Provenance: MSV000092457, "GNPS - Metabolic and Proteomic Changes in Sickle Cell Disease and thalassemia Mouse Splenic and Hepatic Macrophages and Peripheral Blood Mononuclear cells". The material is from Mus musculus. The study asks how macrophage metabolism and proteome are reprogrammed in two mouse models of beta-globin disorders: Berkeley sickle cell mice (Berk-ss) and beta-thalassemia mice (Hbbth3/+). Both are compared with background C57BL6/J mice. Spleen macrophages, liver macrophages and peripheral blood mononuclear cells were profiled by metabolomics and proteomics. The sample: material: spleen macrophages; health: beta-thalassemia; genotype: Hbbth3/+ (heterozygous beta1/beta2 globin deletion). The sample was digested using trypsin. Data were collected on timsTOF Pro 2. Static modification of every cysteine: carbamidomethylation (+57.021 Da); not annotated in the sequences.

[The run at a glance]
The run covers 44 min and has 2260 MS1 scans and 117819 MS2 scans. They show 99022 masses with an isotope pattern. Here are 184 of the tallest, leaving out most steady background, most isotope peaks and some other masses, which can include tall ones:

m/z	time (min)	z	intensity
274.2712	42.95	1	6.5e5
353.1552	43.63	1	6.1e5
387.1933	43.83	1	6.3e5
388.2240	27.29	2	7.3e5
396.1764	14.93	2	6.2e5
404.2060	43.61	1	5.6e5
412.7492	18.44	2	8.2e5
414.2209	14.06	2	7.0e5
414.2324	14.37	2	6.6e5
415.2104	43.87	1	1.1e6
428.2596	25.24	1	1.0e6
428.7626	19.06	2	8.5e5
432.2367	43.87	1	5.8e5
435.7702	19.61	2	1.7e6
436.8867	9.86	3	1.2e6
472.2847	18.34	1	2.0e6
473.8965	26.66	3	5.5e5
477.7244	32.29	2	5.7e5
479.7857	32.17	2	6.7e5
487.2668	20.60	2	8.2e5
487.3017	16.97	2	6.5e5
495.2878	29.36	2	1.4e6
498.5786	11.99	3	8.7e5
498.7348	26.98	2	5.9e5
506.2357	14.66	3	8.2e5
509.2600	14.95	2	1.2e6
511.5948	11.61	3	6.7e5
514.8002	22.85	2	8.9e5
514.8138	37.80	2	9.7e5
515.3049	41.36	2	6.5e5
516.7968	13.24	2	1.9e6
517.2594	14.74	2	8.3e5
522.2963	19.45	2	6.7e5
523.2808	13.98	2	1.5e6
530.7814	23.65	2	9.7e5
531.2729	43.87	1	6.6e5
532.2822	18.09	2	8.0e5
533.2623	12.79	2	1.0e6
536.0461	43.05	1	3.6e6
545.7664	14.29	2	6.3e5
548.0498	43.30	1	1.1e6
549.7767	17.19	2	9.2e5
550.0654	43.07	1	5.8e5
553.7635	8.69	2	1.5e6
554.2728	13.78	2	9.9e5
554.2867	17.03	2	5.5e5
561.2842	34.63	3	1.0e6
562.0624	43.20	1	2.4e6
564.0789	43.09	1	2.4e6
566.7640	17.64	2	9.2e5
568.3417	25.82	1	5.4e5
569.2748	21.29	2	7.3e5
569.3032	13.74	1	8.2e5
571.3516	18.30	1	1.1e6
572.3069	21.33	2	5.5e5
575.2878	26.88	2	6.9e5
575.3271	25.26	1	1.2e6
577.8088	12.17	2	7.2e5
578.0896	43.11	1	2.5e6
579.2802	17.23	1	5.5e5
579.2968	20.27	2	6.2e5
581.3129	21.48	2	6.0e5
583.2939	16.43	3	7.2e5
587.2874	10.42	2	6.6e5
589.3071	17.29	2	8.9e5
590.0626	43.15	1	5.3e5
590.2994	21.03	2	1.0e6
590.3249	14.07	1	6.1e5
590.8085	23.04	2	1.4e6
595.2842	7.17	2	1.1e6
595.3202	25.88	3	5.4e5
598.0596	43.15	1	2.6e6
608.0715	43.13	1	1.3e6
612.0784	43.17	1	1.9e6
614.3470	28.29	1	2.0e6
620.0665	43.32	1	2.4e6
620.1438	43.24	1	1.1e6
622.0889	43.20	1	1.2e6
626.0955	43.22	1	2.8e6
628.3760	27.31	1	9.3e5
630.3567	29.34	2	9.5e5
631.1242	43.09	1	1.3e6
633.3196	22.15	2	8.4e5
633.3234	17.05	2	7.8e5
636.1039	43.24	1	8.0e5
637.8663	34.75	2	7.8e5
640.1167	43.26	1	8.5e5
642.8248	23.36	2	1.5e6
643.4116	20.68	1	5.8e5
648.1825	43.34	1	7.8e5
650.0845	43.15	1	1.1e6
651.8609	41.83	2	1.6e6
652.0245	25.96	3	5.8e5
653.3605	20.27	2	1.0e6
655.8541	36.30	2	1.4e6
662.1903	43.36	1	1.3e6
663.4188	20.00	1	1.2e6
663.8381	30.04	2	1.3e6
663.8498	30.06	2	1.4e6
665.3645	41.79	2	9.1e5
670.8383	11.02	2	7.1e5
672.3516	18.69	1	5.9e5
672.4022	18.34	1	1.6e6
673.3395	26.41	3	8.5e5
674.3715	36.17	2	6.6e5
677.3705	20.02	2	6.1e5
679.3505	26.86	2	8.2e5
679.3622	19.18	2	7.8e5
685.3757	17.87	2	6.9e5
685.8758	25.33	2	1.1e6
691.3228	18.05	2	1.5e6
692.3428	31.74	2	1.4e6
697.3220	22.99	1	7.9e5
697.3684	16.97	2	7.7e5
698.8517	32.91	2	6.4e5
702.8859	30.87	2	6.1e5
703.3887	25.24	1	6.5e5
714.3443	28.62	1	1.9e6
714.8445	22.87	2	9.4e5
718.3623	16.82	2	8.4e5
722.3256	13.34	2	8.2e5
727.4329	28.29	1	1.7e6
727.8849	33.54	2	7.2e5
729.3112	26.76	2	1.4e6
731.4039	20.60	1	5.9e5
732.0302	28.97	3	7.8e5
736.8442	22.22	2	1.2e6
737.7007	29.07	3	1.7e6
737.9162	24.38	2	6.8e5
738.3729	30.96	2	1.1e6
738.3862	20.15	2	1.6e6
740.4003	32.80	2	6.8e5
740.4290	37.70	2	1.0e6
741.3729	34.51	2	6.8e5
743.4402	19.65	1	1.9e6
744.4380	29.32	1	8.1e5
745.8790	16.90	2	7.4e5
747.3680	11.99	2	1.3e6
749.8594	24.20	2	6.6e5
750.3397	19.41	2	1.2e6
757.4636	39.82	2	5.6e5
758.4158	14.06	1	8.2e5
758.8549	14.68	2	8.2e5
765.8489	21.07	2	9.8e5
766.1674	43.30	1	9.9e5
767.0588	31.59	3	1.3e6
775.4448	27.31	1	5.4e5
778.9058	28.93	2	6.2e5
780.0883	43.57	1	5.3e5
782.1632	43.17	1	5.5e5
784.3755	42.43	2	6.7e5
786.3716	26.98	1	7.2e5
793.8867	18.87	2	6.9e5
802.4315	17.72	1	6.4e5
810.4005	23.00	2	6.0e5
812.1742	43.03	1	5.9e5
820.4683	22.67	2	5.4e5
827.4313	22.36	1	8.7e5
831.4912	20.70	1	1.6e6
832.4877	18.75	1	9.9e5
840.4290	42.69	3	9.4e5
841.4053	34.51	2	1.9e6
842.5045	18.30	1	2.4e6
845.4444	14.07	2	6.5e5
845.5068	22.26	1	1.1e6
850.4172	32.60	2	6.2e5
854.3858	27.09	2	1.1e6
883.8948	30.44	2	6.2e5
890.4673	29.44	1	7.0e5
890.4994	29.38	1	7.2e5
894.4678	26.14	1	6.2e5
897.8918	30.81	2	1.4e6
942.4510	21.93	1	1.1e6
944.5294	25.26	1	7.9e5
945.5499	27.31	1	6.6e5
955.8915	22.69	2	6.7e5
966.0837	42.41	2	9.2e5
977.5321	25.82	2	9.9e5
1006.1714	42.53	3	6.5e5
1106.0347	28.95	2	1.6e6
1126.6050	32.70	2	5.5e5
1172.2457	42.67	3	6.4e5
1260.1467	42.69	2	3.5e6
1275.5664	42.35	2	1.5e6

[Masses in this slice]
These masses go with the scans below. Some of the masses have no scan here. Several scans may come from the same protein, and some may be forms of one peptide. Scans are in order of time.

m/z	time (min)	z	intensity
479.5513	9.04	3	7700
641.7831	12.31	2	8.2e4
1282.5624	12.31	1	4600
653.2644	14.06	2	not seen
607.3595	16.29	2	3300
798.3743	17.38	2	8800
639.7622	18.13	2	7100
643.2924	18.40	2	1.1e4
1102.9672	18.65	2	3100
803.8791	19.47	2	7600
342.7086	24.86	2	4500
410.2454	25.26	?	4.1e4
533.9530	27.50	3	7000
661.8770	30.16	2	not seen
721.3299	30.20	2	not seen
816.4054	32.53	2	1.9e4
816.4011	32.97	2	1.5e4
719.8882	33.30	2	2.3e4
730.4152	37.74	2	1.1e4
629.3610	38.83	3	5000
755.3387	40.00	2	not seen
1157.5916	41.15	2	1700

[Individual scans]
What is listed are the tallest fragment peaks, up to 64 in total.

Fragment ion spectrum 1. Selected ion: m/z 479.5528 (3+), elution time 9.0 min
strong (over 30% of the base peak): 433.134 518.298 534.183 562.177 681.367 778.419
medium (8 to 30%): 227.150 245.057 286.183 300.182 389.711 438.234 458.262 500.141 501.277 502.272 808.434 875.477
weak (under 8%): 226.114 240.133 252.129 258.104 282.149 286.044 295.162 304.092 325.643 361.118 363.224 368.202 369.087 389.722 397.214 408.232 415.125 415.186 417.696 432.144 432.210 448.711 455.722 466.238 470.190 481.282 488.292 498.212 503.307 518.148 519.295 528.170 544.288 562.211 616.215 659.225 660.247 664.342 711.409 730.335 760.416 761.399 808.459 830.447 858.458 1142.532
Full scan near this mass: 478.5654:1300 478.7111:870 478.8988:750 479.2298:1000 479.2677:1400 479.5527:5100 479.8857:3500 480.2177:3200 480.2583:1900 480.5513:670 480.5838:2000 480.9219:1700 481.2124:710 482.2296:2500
What each peak is: 562.177 = b5; 778.419 = y6; 681.367 = y5; 433.134 = b4; 534.183 = a5; 518.298 = y4; 389.711 = y6++; 438.234 = y7++; 286.183 = y2-NH3; 875.477 = y7; 501.277 = y4-NH3; 245.057 = b2; 761.399 = y6-NH3; 415.125 = b4-H2O; 664.342 = y5-NH3; 544.288 = y9-H2O++; 304.092 = a3; 659.225 = b6; 858.458 = y7-NH3; 760.416 = y6-H2O
Putative IDs: {"M[Oxidation]D[Dehydrated]STEPPYSQKR": "60%", "M[Oxidation]DST[Dehydrated]EPPYSQKR": "15%", "M[Oxidation]DS[Dehydrated]TEPPYSQKR": "10%", "something else": "15%"}

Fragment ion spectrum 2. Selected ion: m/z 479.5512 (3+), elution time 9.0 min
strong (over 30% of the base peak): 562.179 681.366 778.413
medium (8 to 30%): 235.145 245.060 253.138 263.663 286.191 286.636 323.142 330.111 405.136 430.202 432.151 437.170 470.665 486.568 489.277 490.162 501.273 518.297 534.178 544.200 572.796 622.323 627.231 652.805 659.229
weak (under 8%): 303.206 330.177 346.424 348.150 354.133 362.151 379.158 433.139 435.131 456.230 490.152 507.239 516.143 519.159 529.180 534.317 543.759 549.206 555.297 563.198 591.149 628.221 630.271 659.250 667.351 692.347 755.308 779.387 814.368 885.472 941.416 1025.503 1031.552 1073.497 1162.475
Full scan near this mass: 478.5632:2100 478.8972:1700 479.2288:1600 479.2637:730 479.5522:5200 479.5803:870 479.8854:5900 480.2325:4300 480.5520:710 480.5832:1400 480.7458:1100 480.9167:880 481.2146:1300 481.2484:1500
What each peak is: 562.179 = b5; 681.366 = y5; 778.413 = y6; 518.297 = y4; 501.273 = y4-NH3; 659.229 = b6; 245.060 = b2; 286.191 = y2-NH3; 379.158 = internal YSQ; 433.139 = b4
Putative IDs: {"M[Oxidation]D[Dehydrated]STEPPYSQKR": "70%", "M[Oxidation]DST[Dehydrated]EPPYSQKR": "10%", "M[Oxidation]DSTE[Dehydrated]PPYSQKR": "5%", "something else": "15%"}

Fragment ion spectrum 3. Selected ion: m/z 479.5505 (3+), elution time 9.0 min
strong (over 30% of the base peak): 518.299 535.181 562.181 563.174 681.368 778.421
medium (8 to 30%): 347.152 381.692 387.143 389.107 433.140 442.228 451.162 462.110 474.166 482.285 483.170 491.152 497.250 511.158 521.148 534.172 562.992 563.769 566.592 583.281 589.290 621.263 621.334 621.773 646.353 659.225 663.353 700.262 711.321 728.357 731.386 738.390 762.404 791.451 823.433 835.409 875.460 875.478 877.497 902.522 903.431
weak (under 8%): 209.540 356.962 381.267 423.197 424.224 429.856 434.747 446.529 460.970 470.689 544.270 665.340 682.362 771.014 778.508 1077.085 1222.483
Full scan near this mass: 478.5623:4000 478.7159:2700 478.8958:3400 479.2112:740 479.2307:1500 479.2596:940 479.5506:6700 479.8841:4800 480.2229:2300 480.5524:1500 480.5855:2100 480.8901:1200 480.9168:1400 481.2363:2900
What each peak is: 562.181 = b5; 681.368 = y5; 778.421 = y6; 518.299 = y4; 663.353 = y5-H2O; 433.140 = b4; 875.478 = y7; 659.225 = b6; 544.270 = y9++
Putative IDs: {"M[Oxidation]DST[Dehydrated]EPPYSQKR": "25%", "M[Oxidation]DSTE[Dehydrated]PPYSQKR": "25%", "M[Oxidation]D[Dehydrated]STEPPYSQKR": "25%", "M[Oxidation]DS[Dehydrated]TEPPYSQKR": "15%"}

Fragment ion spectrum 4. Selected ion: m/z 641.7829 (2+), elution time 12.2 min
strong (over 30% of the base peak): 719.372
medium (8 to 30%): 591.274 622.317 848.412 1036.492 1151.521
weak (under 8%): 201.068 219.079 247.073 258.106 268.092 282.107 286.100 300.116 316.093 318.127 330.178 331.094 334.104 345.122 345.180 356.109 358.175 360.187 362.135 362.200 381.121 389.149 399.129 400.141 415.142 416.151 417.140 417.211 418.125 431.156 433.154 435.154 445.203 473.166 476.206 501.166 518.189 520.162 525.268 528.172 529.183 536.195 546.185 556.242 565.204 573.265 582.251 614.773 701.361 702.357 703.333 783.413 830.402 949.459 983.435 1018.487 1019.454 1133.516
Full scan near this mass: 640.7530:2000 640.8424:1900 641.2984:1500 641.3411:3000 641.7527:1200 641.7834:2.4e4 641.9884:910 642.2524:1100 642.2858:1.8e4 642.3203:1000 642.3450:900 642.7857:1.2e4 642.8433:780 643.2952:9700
What each peak is: 719.372 = y6; 622.317 = y5; 1151.521 = y10; 848.412 = y7; 1036.492 = y9; 830.402 = y7-H2O; 417.140 = b4-H2O; 360.187 = y6++; 247.073 = b2; 949.459 = y8; 362.200 = y3; 334.104 = b3; 701.361 = y6-H2O; 546.185 = b5-H2O; 316.093 = b3-H2O; 573.265 = internal PPYSQ; 1018.487 = y9-H2O; 435.154 = b4; 300.116 = internal STE-H2O; 433.154 = internal DSTE; 318.127 = internal STE; 358.175 = internal PPY; 525.268 = y4; 219.079 = a2; 1133.516 = y10-H2O; 1019.454 = y9-NH3; 345.180 = y3-NH3
Putative IDs: {"MDSTEPPYSQK": "99%"}

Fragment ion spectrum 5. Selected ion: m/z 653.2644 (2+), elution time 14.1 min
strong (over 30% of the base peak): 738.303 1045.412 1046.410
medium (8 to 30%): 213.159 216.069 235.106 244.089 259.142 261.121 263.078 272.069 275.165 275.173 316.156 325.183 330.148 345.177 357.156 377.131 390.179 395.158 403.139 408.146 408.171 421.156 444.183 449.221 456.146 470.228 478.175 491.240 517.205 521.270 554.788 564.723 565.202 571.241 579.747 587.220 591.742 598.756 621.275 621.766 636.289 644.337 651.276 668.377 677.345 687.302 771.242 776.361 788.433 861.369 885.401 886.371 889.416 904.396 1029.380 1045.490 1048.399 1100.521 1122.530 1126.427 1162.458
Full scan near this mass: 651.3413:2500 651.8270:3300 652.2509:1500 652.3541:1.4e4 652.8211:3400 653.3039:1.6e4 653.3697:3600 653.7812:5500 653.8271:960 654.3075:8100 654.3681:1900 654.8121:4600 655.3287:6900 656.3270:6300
What each peak is: 738.303 = y6; 1045.412 = y8; 421.156 = b3; 357.156 = b3-CH4SO; 275.173 = y2; 651.276 = y5; 491.240 = y4
Putative IDs: {"LM[Oxidation]CFSCTDQK": "90%"}

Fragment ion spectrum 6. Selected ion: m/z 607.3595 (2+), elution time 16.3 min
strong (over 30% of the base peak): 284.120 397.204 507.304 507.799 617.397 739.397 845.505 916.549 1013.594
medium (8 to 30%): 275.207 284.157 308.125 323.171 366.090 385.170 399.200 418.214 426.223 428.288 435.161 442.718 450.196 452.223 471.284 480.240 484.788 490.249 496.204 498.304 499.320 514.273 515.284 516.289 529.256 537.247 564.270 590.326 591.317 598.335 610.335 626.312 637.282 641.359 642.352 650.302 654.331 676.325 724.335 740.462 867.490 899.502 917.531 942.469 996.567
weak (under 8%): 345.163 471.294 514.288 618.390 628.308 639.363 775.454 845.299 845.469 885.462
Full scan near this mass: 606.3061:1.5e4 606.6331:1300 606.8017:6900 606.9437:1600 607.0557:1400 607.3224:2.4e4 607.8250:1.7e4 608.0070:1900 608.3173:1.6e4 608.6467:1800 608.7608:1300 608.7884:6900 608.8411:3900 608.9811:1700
What each peak is: 1013.594 = y9; 507.304 = y9++; 845.505 = y7; 916.549 = y8; 617.397 = y5; 397.204 = internal PADI; 626.312 = internal PADITQ; 275.207 = y2; 498.304 = y9-H2O++; 499.320 = y4-NH3; 996.567 = y9-NH3; 899.502 = y8-NH3; 471.294 = internal TQIK
Putative IDs: {"TVPADITQIKK": "99%"}

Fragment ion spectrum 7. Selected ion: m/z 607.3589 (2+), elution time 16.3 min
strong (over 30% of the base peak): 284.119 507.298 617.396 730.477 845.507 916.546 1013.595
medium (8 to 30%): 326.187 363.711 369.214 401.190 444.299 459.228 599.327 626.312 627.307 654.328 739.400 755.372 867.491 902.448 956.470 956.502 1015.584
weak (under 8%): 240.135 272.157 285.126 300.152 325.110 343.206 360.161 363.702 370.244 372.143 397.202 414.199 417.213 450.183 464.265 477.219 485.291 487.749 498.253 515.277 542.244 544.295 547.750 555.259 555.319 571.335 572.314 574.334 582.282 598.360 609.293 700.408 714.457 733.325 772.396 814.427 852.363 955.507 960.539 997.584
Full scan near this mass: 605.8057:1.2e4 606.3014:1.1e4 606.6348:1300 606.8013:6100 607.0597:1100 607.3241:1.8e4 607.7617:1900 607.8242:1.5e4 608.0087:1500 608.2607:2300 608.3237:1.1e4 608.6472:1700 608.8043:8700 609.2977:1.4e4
The same precursor as scan 6 and at about the same time. The peaks in common include scan 6's y5, y7, y8, y9 and y9++.
What each peak is: 1013.595 = y9; 507.298 = y9++; 845.507 = y7; 916.546 = y8; 617.396 = y5; 730.477 = y6; 626.312 = internal PADITQ; 369.214 = b4; 370.244 = internal QIK; 498.253 = internal PADIT; 598.360 = precursor-H2O++; 300.152 = internal ADI
Putative IDs: {"TVPADITQIKK": "99%"}

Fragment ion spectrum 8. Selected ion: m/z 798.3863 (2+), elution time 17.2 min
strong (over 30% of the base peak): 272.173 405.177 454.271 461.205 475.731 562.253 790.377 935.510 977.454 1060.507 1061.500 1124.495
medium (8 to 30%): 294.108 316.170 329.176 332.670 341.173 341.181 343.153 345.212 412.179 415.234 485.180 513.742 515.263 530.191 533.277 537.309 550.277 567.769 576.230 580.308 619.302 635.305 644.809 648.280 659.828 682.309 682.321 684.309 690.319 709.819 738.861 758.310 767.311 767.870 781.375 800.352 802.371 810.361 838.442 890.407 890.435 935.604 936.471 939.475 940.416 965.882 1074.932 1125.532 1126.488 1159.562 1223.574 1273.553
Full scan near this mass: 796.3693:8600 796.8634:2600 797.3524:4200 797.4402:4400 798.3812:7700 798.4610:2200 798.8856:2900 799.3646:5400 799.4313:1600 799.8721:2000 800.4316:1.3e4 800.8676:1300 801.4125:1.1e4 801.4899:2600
What each peak is: 977.454 = y9; 1124.495 = y10; 454.271 = b5-H2O; 405.177 = internal GTVM[Oxidation]; 562.253 = y5; 461.205 = y4; 1223.574 = y11; 690.319 = y6; 738.861 = y14-H2O++; 890.435 = y8; 1159.562 = y11-CH4SO; 619.302 = b6; 682.321 = y13-H2O++
Putative IDs: {"TLGTVM[Oxidation]SSIQTGNDR": "99%"}

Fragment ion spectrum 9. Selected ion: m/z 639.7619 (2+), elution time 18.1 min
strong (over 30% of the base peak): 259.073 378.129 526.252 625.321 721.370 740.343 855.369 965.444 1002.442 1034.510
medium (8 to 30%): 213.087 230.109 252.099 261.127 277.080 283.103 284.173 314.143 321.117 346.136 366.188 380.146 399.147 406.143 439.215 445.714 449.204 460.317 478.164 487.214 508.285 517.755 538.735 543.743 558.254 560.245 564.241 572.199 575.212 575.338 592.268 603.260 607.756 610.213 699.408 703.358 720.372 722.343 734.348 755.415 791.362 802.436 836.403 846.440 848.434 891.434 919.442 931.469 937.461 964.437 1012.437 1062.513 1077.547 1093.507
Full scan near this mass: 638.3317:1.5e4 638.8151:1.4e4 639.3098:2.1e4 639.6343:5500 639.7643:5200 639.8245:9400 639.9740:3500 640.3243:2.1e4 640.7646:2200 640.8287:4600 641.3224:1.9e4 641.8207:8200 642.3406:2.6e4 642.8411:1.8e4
What each peak is: 1002.442 = y8; 526.252 = y4; 855.369 = y7; 740.343 = y6; 378.129 = internal FDD; 625.321 = y5; 259.073 = b2-H2O; 439.215 = y3; 722.343 = y6-H2O; 213.087 = b2-CH4SO; 277.080 = b2; 380.146 = internal SYE; 406.143 = b3-H2O
Putative IDs: {"EM[Oxidation]FDDVSYEK": "99%"}

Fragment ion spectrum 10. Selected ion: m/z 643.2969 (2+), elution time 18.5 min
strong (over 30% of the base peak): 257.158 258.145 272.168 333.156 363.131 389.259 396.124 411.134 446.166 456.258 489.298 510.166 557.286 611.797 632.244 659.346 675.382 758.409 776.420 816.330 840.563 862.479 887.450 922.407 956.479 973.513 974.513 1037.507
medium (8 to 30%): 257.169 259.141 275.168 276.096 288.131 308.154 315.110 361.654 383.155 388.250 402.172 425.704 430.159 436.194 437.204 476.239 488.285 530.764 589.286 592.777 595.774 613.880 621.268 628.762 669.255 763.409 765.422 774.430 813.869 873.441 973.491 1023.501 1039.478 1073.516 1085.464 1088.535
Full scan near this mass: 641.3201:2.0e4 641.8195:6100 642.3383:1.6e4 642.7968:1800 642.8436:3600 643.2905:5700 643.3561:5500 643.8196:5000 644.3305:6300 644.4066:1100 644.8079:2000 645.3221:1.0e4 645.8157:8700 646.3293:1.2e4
What each peak is: 1037.507 = y8; 758.409 = y6-H2O; 489.298 = y4; 675.382 = y5; 257.158 = y2-H2O; 396.124 = b3; 446.166 = b4-CH4SO; 510.166 = b4; 776.420 = y6; 258.145 = y2-NH3; 363.131 = internal M[Oxidation]NT; 592.777 = y9++; 275.168 = y2; 873.441 = y7-NH3; 388.250 = y3
Putative IDs: {"TM[Oxidation]M[Oxidation]NTWTLQK": "99%"}

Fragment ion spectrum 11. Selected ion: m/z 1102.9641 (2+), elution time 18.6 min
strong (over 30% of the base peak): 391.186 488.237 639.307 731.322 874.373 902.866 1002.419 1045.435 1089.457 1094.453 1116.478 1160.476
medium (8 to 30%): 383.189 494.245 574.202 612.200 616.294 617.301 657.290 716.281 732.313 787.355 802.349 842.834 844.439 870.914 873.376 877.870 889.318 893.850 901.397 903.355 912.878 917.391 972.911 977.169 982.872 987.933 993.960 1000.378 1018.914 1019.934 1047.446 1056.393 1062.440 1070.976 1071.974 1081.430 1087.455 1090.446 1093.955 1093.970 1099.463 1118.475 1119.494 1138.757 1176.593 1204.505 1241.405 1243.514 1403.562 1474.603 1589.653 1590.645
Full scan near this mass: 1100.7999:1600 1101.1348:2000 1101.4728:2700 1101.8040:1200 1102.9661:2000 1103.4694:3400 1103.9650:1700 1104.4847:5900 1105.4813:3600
What each peak is: 1094.453 = precursor-NH3++; 1116.478 = b11; 1089.457 = y9; 1002.419 = y8; 391.186 = y3; 731.322 = b7; 639.307 = y5; 1045.435 = b10; 488.237 = b5; 902.866 = y16++; 1160.476 = y10; 917.391 = b9; 1403.562 = y12; 383.189 = b4-H2O; 1590.645 = y14 isotope; 1093.955 = precursor-H2O++; 802.349 = b8; 873.376 = y7; 1474.603 = y13; 1589.653 = y14; 616.294 = b6; 1099.463 = b11-NH3; 893.850 = y16-H2O++
Putative IDs: {"GLTESQDADQASESM[Oxidation]FTSER": "99%"}

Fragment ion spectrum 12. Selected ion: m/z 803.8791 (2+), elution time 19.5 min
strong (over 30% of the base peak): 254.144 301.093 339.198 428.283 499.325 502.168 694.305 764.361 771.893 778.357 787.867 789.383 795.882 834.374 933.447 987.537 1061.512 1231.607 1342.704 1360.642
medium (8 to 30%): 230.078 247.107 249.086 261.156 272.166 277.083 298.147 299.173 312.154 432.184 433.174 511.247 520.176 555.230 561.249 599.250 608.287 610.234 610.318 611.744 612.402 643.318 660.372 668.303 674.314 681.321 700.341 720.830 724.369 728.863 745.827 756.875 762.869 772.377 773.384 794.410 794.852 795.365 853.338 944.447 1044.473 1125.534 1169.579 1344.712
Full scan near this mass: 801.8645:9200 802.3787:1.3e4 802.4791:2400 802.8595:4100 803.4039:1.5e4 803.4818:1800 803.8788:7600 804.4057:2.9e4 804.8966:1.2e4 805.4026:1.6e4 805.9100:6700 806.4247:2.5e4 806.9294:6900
What each peak is: 834.374 = y7; 1061.512 = y9; 933.447 = y8; 1231.607 = y11; 1360.642 = y12; 773.384 = b7; 261.156 = y2; 433.174 = b4; 299.173 = internal GLQ; 674.314 = b6; 312.154 = b3-CH4SO; 745.827 = y13-NH3++; 944.447 = b9; 795.365 = precursor-NH3++; 1044.473 = y9-NH3; 247.107 = b2; 610.318 = b6-CH4SO
Putative IDs: {"VM[Oxidation]EGLQVGNECLNK": "99%"}

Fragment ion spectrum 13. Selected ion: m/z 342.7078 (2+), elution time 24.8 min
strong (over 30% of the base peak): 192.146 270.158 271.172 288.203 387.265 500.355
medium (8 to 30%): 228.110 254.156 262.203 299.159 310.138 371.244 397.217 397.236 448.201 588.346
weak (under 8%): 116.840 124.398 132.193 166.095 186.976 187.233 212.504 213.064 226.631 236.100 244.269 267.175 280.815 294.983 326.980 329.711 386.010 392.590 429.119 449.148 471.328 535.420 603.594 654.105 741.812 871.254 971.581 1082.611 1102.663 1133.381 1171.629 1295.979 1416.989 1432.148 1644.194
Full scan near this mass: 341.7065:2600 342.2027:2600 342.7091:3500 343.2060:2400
What each peak is: 271.172 = y2-NH3; 288.203 = y2; 397.217 = b5
Putative IDs: {"GGPGKLR": "60%", "something else": "40%"}

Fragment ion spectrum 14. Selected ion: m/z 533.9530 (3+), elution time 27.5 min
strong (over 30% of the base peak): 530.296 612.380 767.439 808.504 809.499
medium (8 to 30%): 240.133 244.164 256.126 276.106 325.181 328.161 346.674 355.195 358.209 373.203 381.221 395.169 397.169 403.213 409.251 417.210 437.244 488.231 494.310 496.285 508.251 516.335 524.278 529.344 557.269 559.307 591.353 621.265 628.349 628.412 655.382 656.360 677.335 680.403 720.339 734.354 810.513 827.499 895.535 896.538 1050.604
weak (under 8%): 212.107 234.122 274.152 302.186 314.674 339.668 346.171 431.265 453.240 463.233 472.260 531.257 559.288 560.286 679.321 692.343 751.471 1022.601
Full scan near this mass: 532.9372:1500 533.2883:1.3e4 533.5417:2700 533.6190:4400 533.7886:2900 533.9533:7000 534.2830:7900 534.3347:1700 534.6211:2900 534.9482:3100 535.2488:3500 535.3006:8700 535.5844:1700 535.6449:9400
What each peak is: 767.439 = y7; 530.296 = b5; 381.221 = y3; 734.354 = b7; 494.310 = y4; 417.210 = internal PFTA; 244.164 = y2; 621.265 = internal PFTAM[Oxidation]G; 680.403 = y6; 677.335 = b6; 358.209 = b3
Putative IDs: {"LPFTAM[Oxidation]GVSSVIHPK": "99%"}

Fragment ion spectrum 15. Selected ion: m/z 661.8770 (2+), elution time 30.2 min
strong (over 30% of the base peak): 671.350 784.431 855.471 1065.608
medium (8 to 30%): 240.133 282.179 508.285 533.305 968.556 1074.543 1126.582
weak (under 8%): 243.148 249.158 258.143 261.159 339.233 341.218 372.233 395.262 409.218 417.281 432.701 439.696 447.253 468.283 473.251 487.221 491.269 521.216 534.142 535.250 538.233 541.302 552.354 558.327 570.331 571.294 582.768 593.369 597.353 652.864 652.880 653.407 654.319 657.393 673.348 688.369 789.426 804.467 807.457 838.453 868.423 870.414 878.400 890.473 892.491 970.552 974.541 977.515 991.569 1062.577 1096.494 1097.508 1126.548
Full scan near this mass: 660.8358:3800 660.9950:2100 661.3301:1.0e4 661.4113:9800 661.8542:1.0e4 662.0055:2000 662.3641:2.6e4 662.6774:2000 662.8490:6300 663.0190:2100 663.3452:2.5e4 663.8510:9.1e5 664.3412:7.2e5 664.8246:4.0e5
What each peak is: 1065.608 = y9; 855.471 = y7; 671.350 = y5; 784.431 = y6; 968.556 = y8; 533.305 = y9++; 508.285 = y4; 240.133 = b2-H2O; 282.179 = internal PLA; 395.262 = internal PLAL; 258.143 = b2; 597.353 = y10++; 657.393 = internal PLALYV; 558.327 = internal PLALY; 261.159 = b5-H2O++; 409.218 = y3; 654.319 = y5-NH3; 468.283 = b4; 652.864 = precursor-H2O++
Putative IDs: {"EKPLALYVFSR": "99%"}

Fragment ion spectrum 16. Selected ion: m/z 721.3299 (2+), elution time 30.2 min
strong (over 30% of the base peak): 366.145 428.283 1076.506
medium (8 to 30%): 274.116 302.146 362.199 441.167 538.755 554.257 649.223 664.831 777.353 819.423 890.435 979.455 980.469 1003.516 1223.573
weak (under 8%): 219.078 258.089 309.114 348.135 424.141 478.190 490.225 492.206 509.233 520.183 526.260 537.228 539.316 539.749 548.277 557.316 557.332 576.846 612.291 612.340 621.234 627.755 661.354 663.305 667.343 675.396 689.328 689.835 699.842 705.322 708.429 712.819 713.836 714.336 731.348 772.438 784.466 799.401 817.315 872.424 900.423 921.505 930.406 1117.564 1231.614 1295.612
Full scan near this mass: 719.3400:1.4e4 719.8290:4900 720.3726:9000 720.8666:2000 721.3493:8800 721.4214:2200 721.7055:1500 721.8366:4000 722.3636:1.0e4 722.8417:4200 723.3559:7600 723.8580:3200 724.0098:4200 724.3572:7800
What each peak is: 1076.506 = y9; 366.145 = b3; 428.283 = y4; 538.755 = y9++; 1223.573 = y10; 302.146 = b3-CH4SO; 819.423 = y7; 649.223 = internal PCFDE; 979.455 = y8; 348.135 = b3-H2O; 258.089 = internal PC; 612.291 = y10++; 520.183 = internal PCFD; 219.078 = b2; 539.316 = y5-H2O; 490.225 = y8++; 712.819 = precursor-NH3++; 557.332 = y5; 689.328 = precursor-CH4SO++
Putative IDs: {"M[Oxidation]AFPCFDEPALK": "99%"}

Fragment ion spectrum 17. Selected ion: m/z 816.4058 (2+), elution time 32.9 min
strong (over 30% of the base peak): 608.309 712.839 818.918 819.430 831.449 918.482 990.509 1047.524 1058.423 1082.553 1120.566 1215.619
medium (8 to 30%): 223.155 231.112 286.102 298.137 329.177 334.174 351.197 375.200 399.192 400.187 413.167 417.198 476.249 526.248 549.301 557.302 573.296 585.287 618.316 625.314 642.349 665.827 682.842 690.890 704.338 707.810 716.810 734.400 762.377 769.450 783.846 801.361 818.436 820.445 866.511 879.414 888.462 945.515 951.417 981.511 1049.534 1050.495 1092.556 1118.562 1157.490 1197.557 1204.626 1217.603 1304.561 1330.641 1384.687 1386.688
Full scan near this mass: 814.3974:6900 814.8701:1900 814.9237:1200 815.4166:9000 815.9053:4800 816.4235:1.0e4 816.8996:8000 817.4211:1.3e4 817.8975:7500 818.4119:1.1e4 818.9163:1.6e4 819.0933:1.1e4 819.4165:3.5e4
What each peak is: 831.449 = y6; 1215.619 = y10; 918.482 = y7; 608.309 = y10++; 1047.524 = y8; 1330.641 = y11; 417.198 = b4; 801.361 = b8; 1118.562 = y9; 734.400 = y5; 585.287 = b6; 413.167 = internal DPAE; 665.827 = y11++
Putative IDs: {"TSLDPAESPPWLYR": "99%"}

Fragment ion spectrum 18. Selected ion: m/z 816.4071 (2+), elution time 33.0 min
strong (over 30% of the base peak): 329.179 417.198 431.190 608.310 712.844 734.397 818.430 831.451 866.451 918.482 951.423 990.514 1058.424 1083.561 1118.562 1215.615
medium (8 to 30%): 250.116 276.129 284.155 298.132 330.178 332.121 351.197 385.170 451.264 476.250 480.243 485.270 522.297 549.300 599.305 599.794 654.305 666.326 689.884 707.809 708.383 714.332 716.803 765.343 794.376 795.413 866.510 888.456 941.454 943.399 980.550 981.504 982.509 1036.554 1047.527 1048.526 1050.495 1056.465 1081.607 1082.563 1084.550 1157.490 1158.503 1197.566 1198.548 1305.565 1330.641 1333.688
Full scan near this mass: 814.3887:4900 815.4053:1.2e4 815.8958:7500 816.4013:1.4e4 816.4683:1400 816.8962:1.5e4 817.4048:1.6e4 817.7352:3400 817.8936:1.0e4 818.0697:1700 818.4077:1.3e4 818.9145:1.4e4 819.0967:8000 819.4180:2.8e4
The same precursor as scan 17 and at about the same time. Shared peaks include that scan's y5, y6, y7, y8, y9, y10, y10++ and y11.
What each peak is: 831.451 = y6; 1215.615 = y10; 918.482 = y7; 417.198 = b4; 608.310 = y10++; 734.397 = y5; 1118.562 = y9; 1330.641 = y11; 714.332 = b7; 1047.527 = y8; 385.170 = internal PAES; 451.264 = y3; 599.794 = y10-NH3++; 599.305 = y10-H2O++
Putative IDs: {"TSLDPAESPPWLYR": "99%"}
Further peaks fit a co-eluting peptide: ADCSCGLASWYALR, charge 2, m/z 815.36; its peaks: 708.383 = y5; 795.413 = y6; 866.451 = y7; 1036.554 = y9

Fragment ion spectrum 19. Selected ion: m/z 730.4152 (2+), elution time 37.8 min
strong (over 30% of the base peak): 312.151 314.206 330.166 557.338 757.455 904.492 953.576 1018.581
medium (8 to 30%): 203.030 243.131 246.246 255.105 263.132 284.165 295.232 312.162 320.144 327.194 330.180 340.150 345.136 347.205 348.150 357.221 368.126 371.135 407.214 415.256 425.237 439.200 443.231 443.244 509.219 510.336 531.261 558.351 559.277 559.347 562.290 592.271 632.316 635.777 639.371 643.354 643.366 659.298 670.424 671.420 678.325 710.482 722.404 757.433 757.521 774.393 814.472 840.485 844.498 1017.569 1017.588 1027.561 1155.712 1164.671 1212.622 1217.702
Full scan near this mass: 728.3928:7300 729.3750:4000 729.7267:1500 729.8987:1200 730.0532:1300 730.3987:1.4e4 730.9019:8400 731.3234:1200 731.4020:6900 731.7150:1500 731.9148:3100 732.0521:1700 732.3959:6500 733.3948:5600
What each peak is: 557.338 = y5; 904.492 = y8; 330.166 = b3; 312.151 = b3-H2O; 757.455 = y7; 953.576 = y9-CH4SO; 314.206 = internal SIL; 415.256 = a4; 443.244 = b4; 1217.702 = y11; 347.205 = y3; 670.424 = y6; 1017.569 = y9; 243.131 = b2; 330.180 = y3-NH3; 639.371 = b6-CH4SO; 425.237 = b4-H2O
Putative IDs: {"IESILM[Oxidation]SLPLTAR": "99%"}

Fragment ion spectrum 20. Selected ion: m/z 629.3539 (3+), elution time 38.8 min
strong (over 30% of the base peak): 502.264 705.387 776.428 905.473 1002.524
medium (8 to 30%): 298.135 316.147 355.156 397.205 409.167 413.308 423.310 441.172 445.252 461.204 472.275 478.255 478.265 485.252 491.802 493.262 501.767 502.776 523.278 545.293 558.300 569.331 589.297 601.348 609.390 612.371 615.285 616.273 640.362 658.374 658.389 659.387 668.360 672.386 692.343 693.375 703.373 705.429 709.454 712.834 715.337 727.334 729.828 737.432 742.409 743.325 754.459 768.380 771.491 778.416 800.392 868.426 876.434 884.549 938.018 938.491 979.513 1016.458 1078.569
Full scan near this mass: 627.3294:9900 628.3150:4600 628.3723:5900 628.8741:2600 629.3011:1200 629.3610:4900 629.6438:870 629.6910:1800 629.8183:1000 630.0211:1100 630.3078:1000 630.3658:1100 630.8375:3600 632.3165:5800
What each peak is: 1002.524 = y8; 776.428 = y6; 905.473 = y7; 705.387 = y5; 658.374 = b6; 558.300 = y9++; 545.293 = b5; 501.767 = y8++; 478.265 = y3; 316.147 = internal TDV; 884.549 = b8; 589.297 = y4-NH3; 640.362 = b6-H2O; 397.205 = internal PEAV
Putative IDs: {"TKTDVLILPEAVQW[Dioxidation]IK": "90%"}

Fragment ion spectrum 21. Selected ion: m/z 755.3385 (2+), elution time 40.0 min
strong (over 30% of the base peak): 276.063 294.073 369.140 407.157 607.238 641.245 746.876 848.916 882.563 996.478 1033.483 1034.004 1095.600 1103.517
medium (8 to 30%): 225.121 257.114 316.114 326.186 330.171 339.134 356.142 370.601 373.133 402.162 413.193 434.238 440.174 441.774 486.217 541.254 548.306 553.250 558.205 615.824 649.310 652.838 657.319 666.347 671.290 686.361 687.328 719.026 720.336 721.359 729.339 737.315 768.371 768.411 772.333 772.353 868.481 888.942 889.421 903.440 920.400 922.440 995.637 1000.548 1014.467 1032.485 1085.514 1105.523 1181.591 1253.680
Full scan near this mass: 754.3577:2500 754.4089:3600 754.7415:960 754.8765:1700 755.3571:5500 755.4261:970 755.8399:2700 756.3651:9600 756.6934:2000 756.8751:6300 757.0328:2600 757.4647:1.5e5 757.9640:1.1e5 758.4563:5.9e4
What each peak is: 294.073 = y2; 276.063 = y2-H2O; 1103.517 = b12; 607.238 = y5; 407.157 = y3; 1033.483 = b11 isotope; 1032.485 = b11; 558.205 = b7-H2O; 1014.467 = b11-H2O; 903.440 = b10; 1085.514 = b12-H2O; 772.353 = b9-H2O
Putative IDs: {"DGSASGTTLLEALDC": "85%", "something else": "15%"}

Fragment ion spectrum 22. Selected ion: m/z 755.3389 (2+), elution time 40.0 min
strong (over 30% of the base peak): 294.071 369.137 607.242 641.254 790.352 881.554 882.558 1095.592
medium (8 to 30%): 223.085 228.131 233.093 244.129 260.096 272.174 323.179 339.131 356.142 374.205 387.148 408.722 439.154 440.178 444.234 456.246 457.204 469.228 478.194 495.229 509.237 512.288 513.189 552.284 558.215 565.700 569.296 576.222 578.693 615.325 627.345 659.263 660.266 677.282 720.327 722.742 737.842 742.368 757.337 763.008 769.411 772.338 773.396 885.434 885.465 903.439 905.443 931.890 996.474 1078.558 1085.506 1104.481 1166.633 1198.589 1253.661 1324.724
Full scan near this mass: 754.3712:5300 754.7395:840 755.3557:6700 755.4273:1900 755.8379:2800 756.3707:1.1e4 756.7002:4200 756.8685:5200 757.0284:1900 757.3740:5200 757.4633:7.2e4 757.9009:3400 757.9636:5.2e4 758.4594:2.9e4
The same precursor as scan 21 and at about the same time. Shared peaks include that scan's b10, y2 and y5.
What each peak is: 294.071 = y2; 790.352 = b9; 607.242 = y5; 1085.506 = b12-H2O; 558.215 = b7-H2O; 478.194 = y4; 677.282 = b8; 772.338 = b9-H2O; 885.434 = b10-H2O; 903.439 = b10; 720.327 = y6; 576.222 = b7; 659.263 = b8-H2O; 1198.589 = b13-H2O
Putative IDs: {"DGSASGTTLLEALDC": "90%"}

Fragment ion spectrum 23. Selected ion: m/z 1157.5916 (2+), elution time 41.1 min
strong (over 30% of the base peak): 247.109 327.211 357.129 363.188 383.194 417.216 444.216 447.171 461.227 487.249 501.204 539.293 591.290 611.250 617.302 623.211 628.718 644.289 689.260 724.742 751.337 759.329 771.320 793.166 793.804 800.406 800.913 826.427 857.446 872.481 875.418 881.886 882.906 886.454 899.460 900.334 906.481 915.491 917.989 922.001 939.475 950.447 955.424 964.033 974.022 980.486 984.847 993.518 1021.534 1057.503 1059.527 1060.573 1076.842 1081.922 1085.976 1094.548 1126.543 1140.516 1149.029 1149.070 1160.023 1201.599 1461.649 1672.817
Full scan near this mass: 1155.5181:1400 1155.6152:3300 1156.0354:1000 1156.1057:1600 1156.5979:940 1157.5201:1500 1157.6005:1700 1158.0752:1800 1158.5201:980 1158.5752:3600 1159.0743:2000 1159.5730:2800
What each peak is: none made
Putative IDs: unidentified

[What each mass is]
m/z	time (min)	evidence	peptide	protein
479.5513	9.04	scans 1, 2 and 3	M[Oxidation]D[Dehydrated]STEPPYSQKR (site uncertain)	Eef1a1
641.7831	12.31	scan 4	MDSTEPPYSQK	Eef1a1
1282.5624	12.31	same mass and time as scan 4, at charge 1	MDSTEPPYSQK	Eef1a1
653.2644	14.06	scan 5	LM[Oxidation]CFSCTDQK	Ly6e
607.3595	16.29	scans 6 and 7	TVPADITQIKK	Mcemp1
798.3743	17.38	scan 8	TLGTVM[Oxidation]SSIQTGNDR	Mcemp1
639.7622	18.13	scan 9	EM[Oxidation]FDDVSYEK	Erap1
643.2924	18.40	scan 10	TM[Oxidation]M[Oxidation]NTWTLQK	Erap1
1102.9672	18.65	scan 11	GLTESQDADQASESM[Oxidation]FTSER	Bud23
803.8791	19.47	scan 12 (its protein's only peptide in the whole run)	VM[Oxidation]EGLQVGNECLNK	Chmp6 (rests on one peptide)
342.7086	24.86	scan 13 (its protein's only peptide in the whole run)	GGPGKLR (uncertain)	Trp53bp1, if the peptide is right (rests on one peptide)
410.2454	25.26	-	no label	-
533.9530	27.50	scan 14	LPFTAM[Oxidation]GVSSVIHPK	Cpox
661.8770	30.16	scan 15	EKPLALYVFSR	Aldh3a2
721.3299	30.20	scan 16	M[Oxidation]AFPCFDEPALK	Erap1
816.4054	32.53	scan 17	TSLDPAESPPWLYR	Mcemp1
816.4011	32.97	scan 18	TSLDPAESPPWLYR	Mcemp1
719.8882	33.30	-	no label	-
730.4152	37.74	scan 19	IESILM[Oxidation]SLPLTAR	Cpox
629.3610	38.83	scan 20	TKTDVLILPEAVQW[Dioxidation]IK	Erap1
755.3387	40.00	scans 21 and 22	DGSASGTTLLEALDC	Eef1a1
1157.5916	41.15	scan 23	no label	-

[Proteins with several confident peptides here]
- Scans 1, 2, 3, 4, 21 and 22: 3 peptides of Elongation factor 1-alpha 1 (Eef1a1, P10126). These scans cover residues 155-166 and 220-234 of its 462 residues.
- Scans 6, 7, 8, 17 and 18: 3 peptides of Mast cell-expressed membrane protein 1 (Mcemp1, Q9D8U6). These scans cover residues 53-66, 141-155 and 158-168 of its 183 residues.
- Scans 9, 10, 16 and 20: 4 peptides of Endoplasmic reticulum aminopeptidase 1 (Erap1, Q9EQH2). These scans cover residues 178-189, 420-429, 508-517 and 573-588 of its 930 residues.
- Scans 14 and 19: 2 peptides of Oxygen-dependent coproporphyrinogen-III oxidase, mitochondrial (Cpox, P36552). These scans cover residues 225-239 and 403-415 of its 443 residues.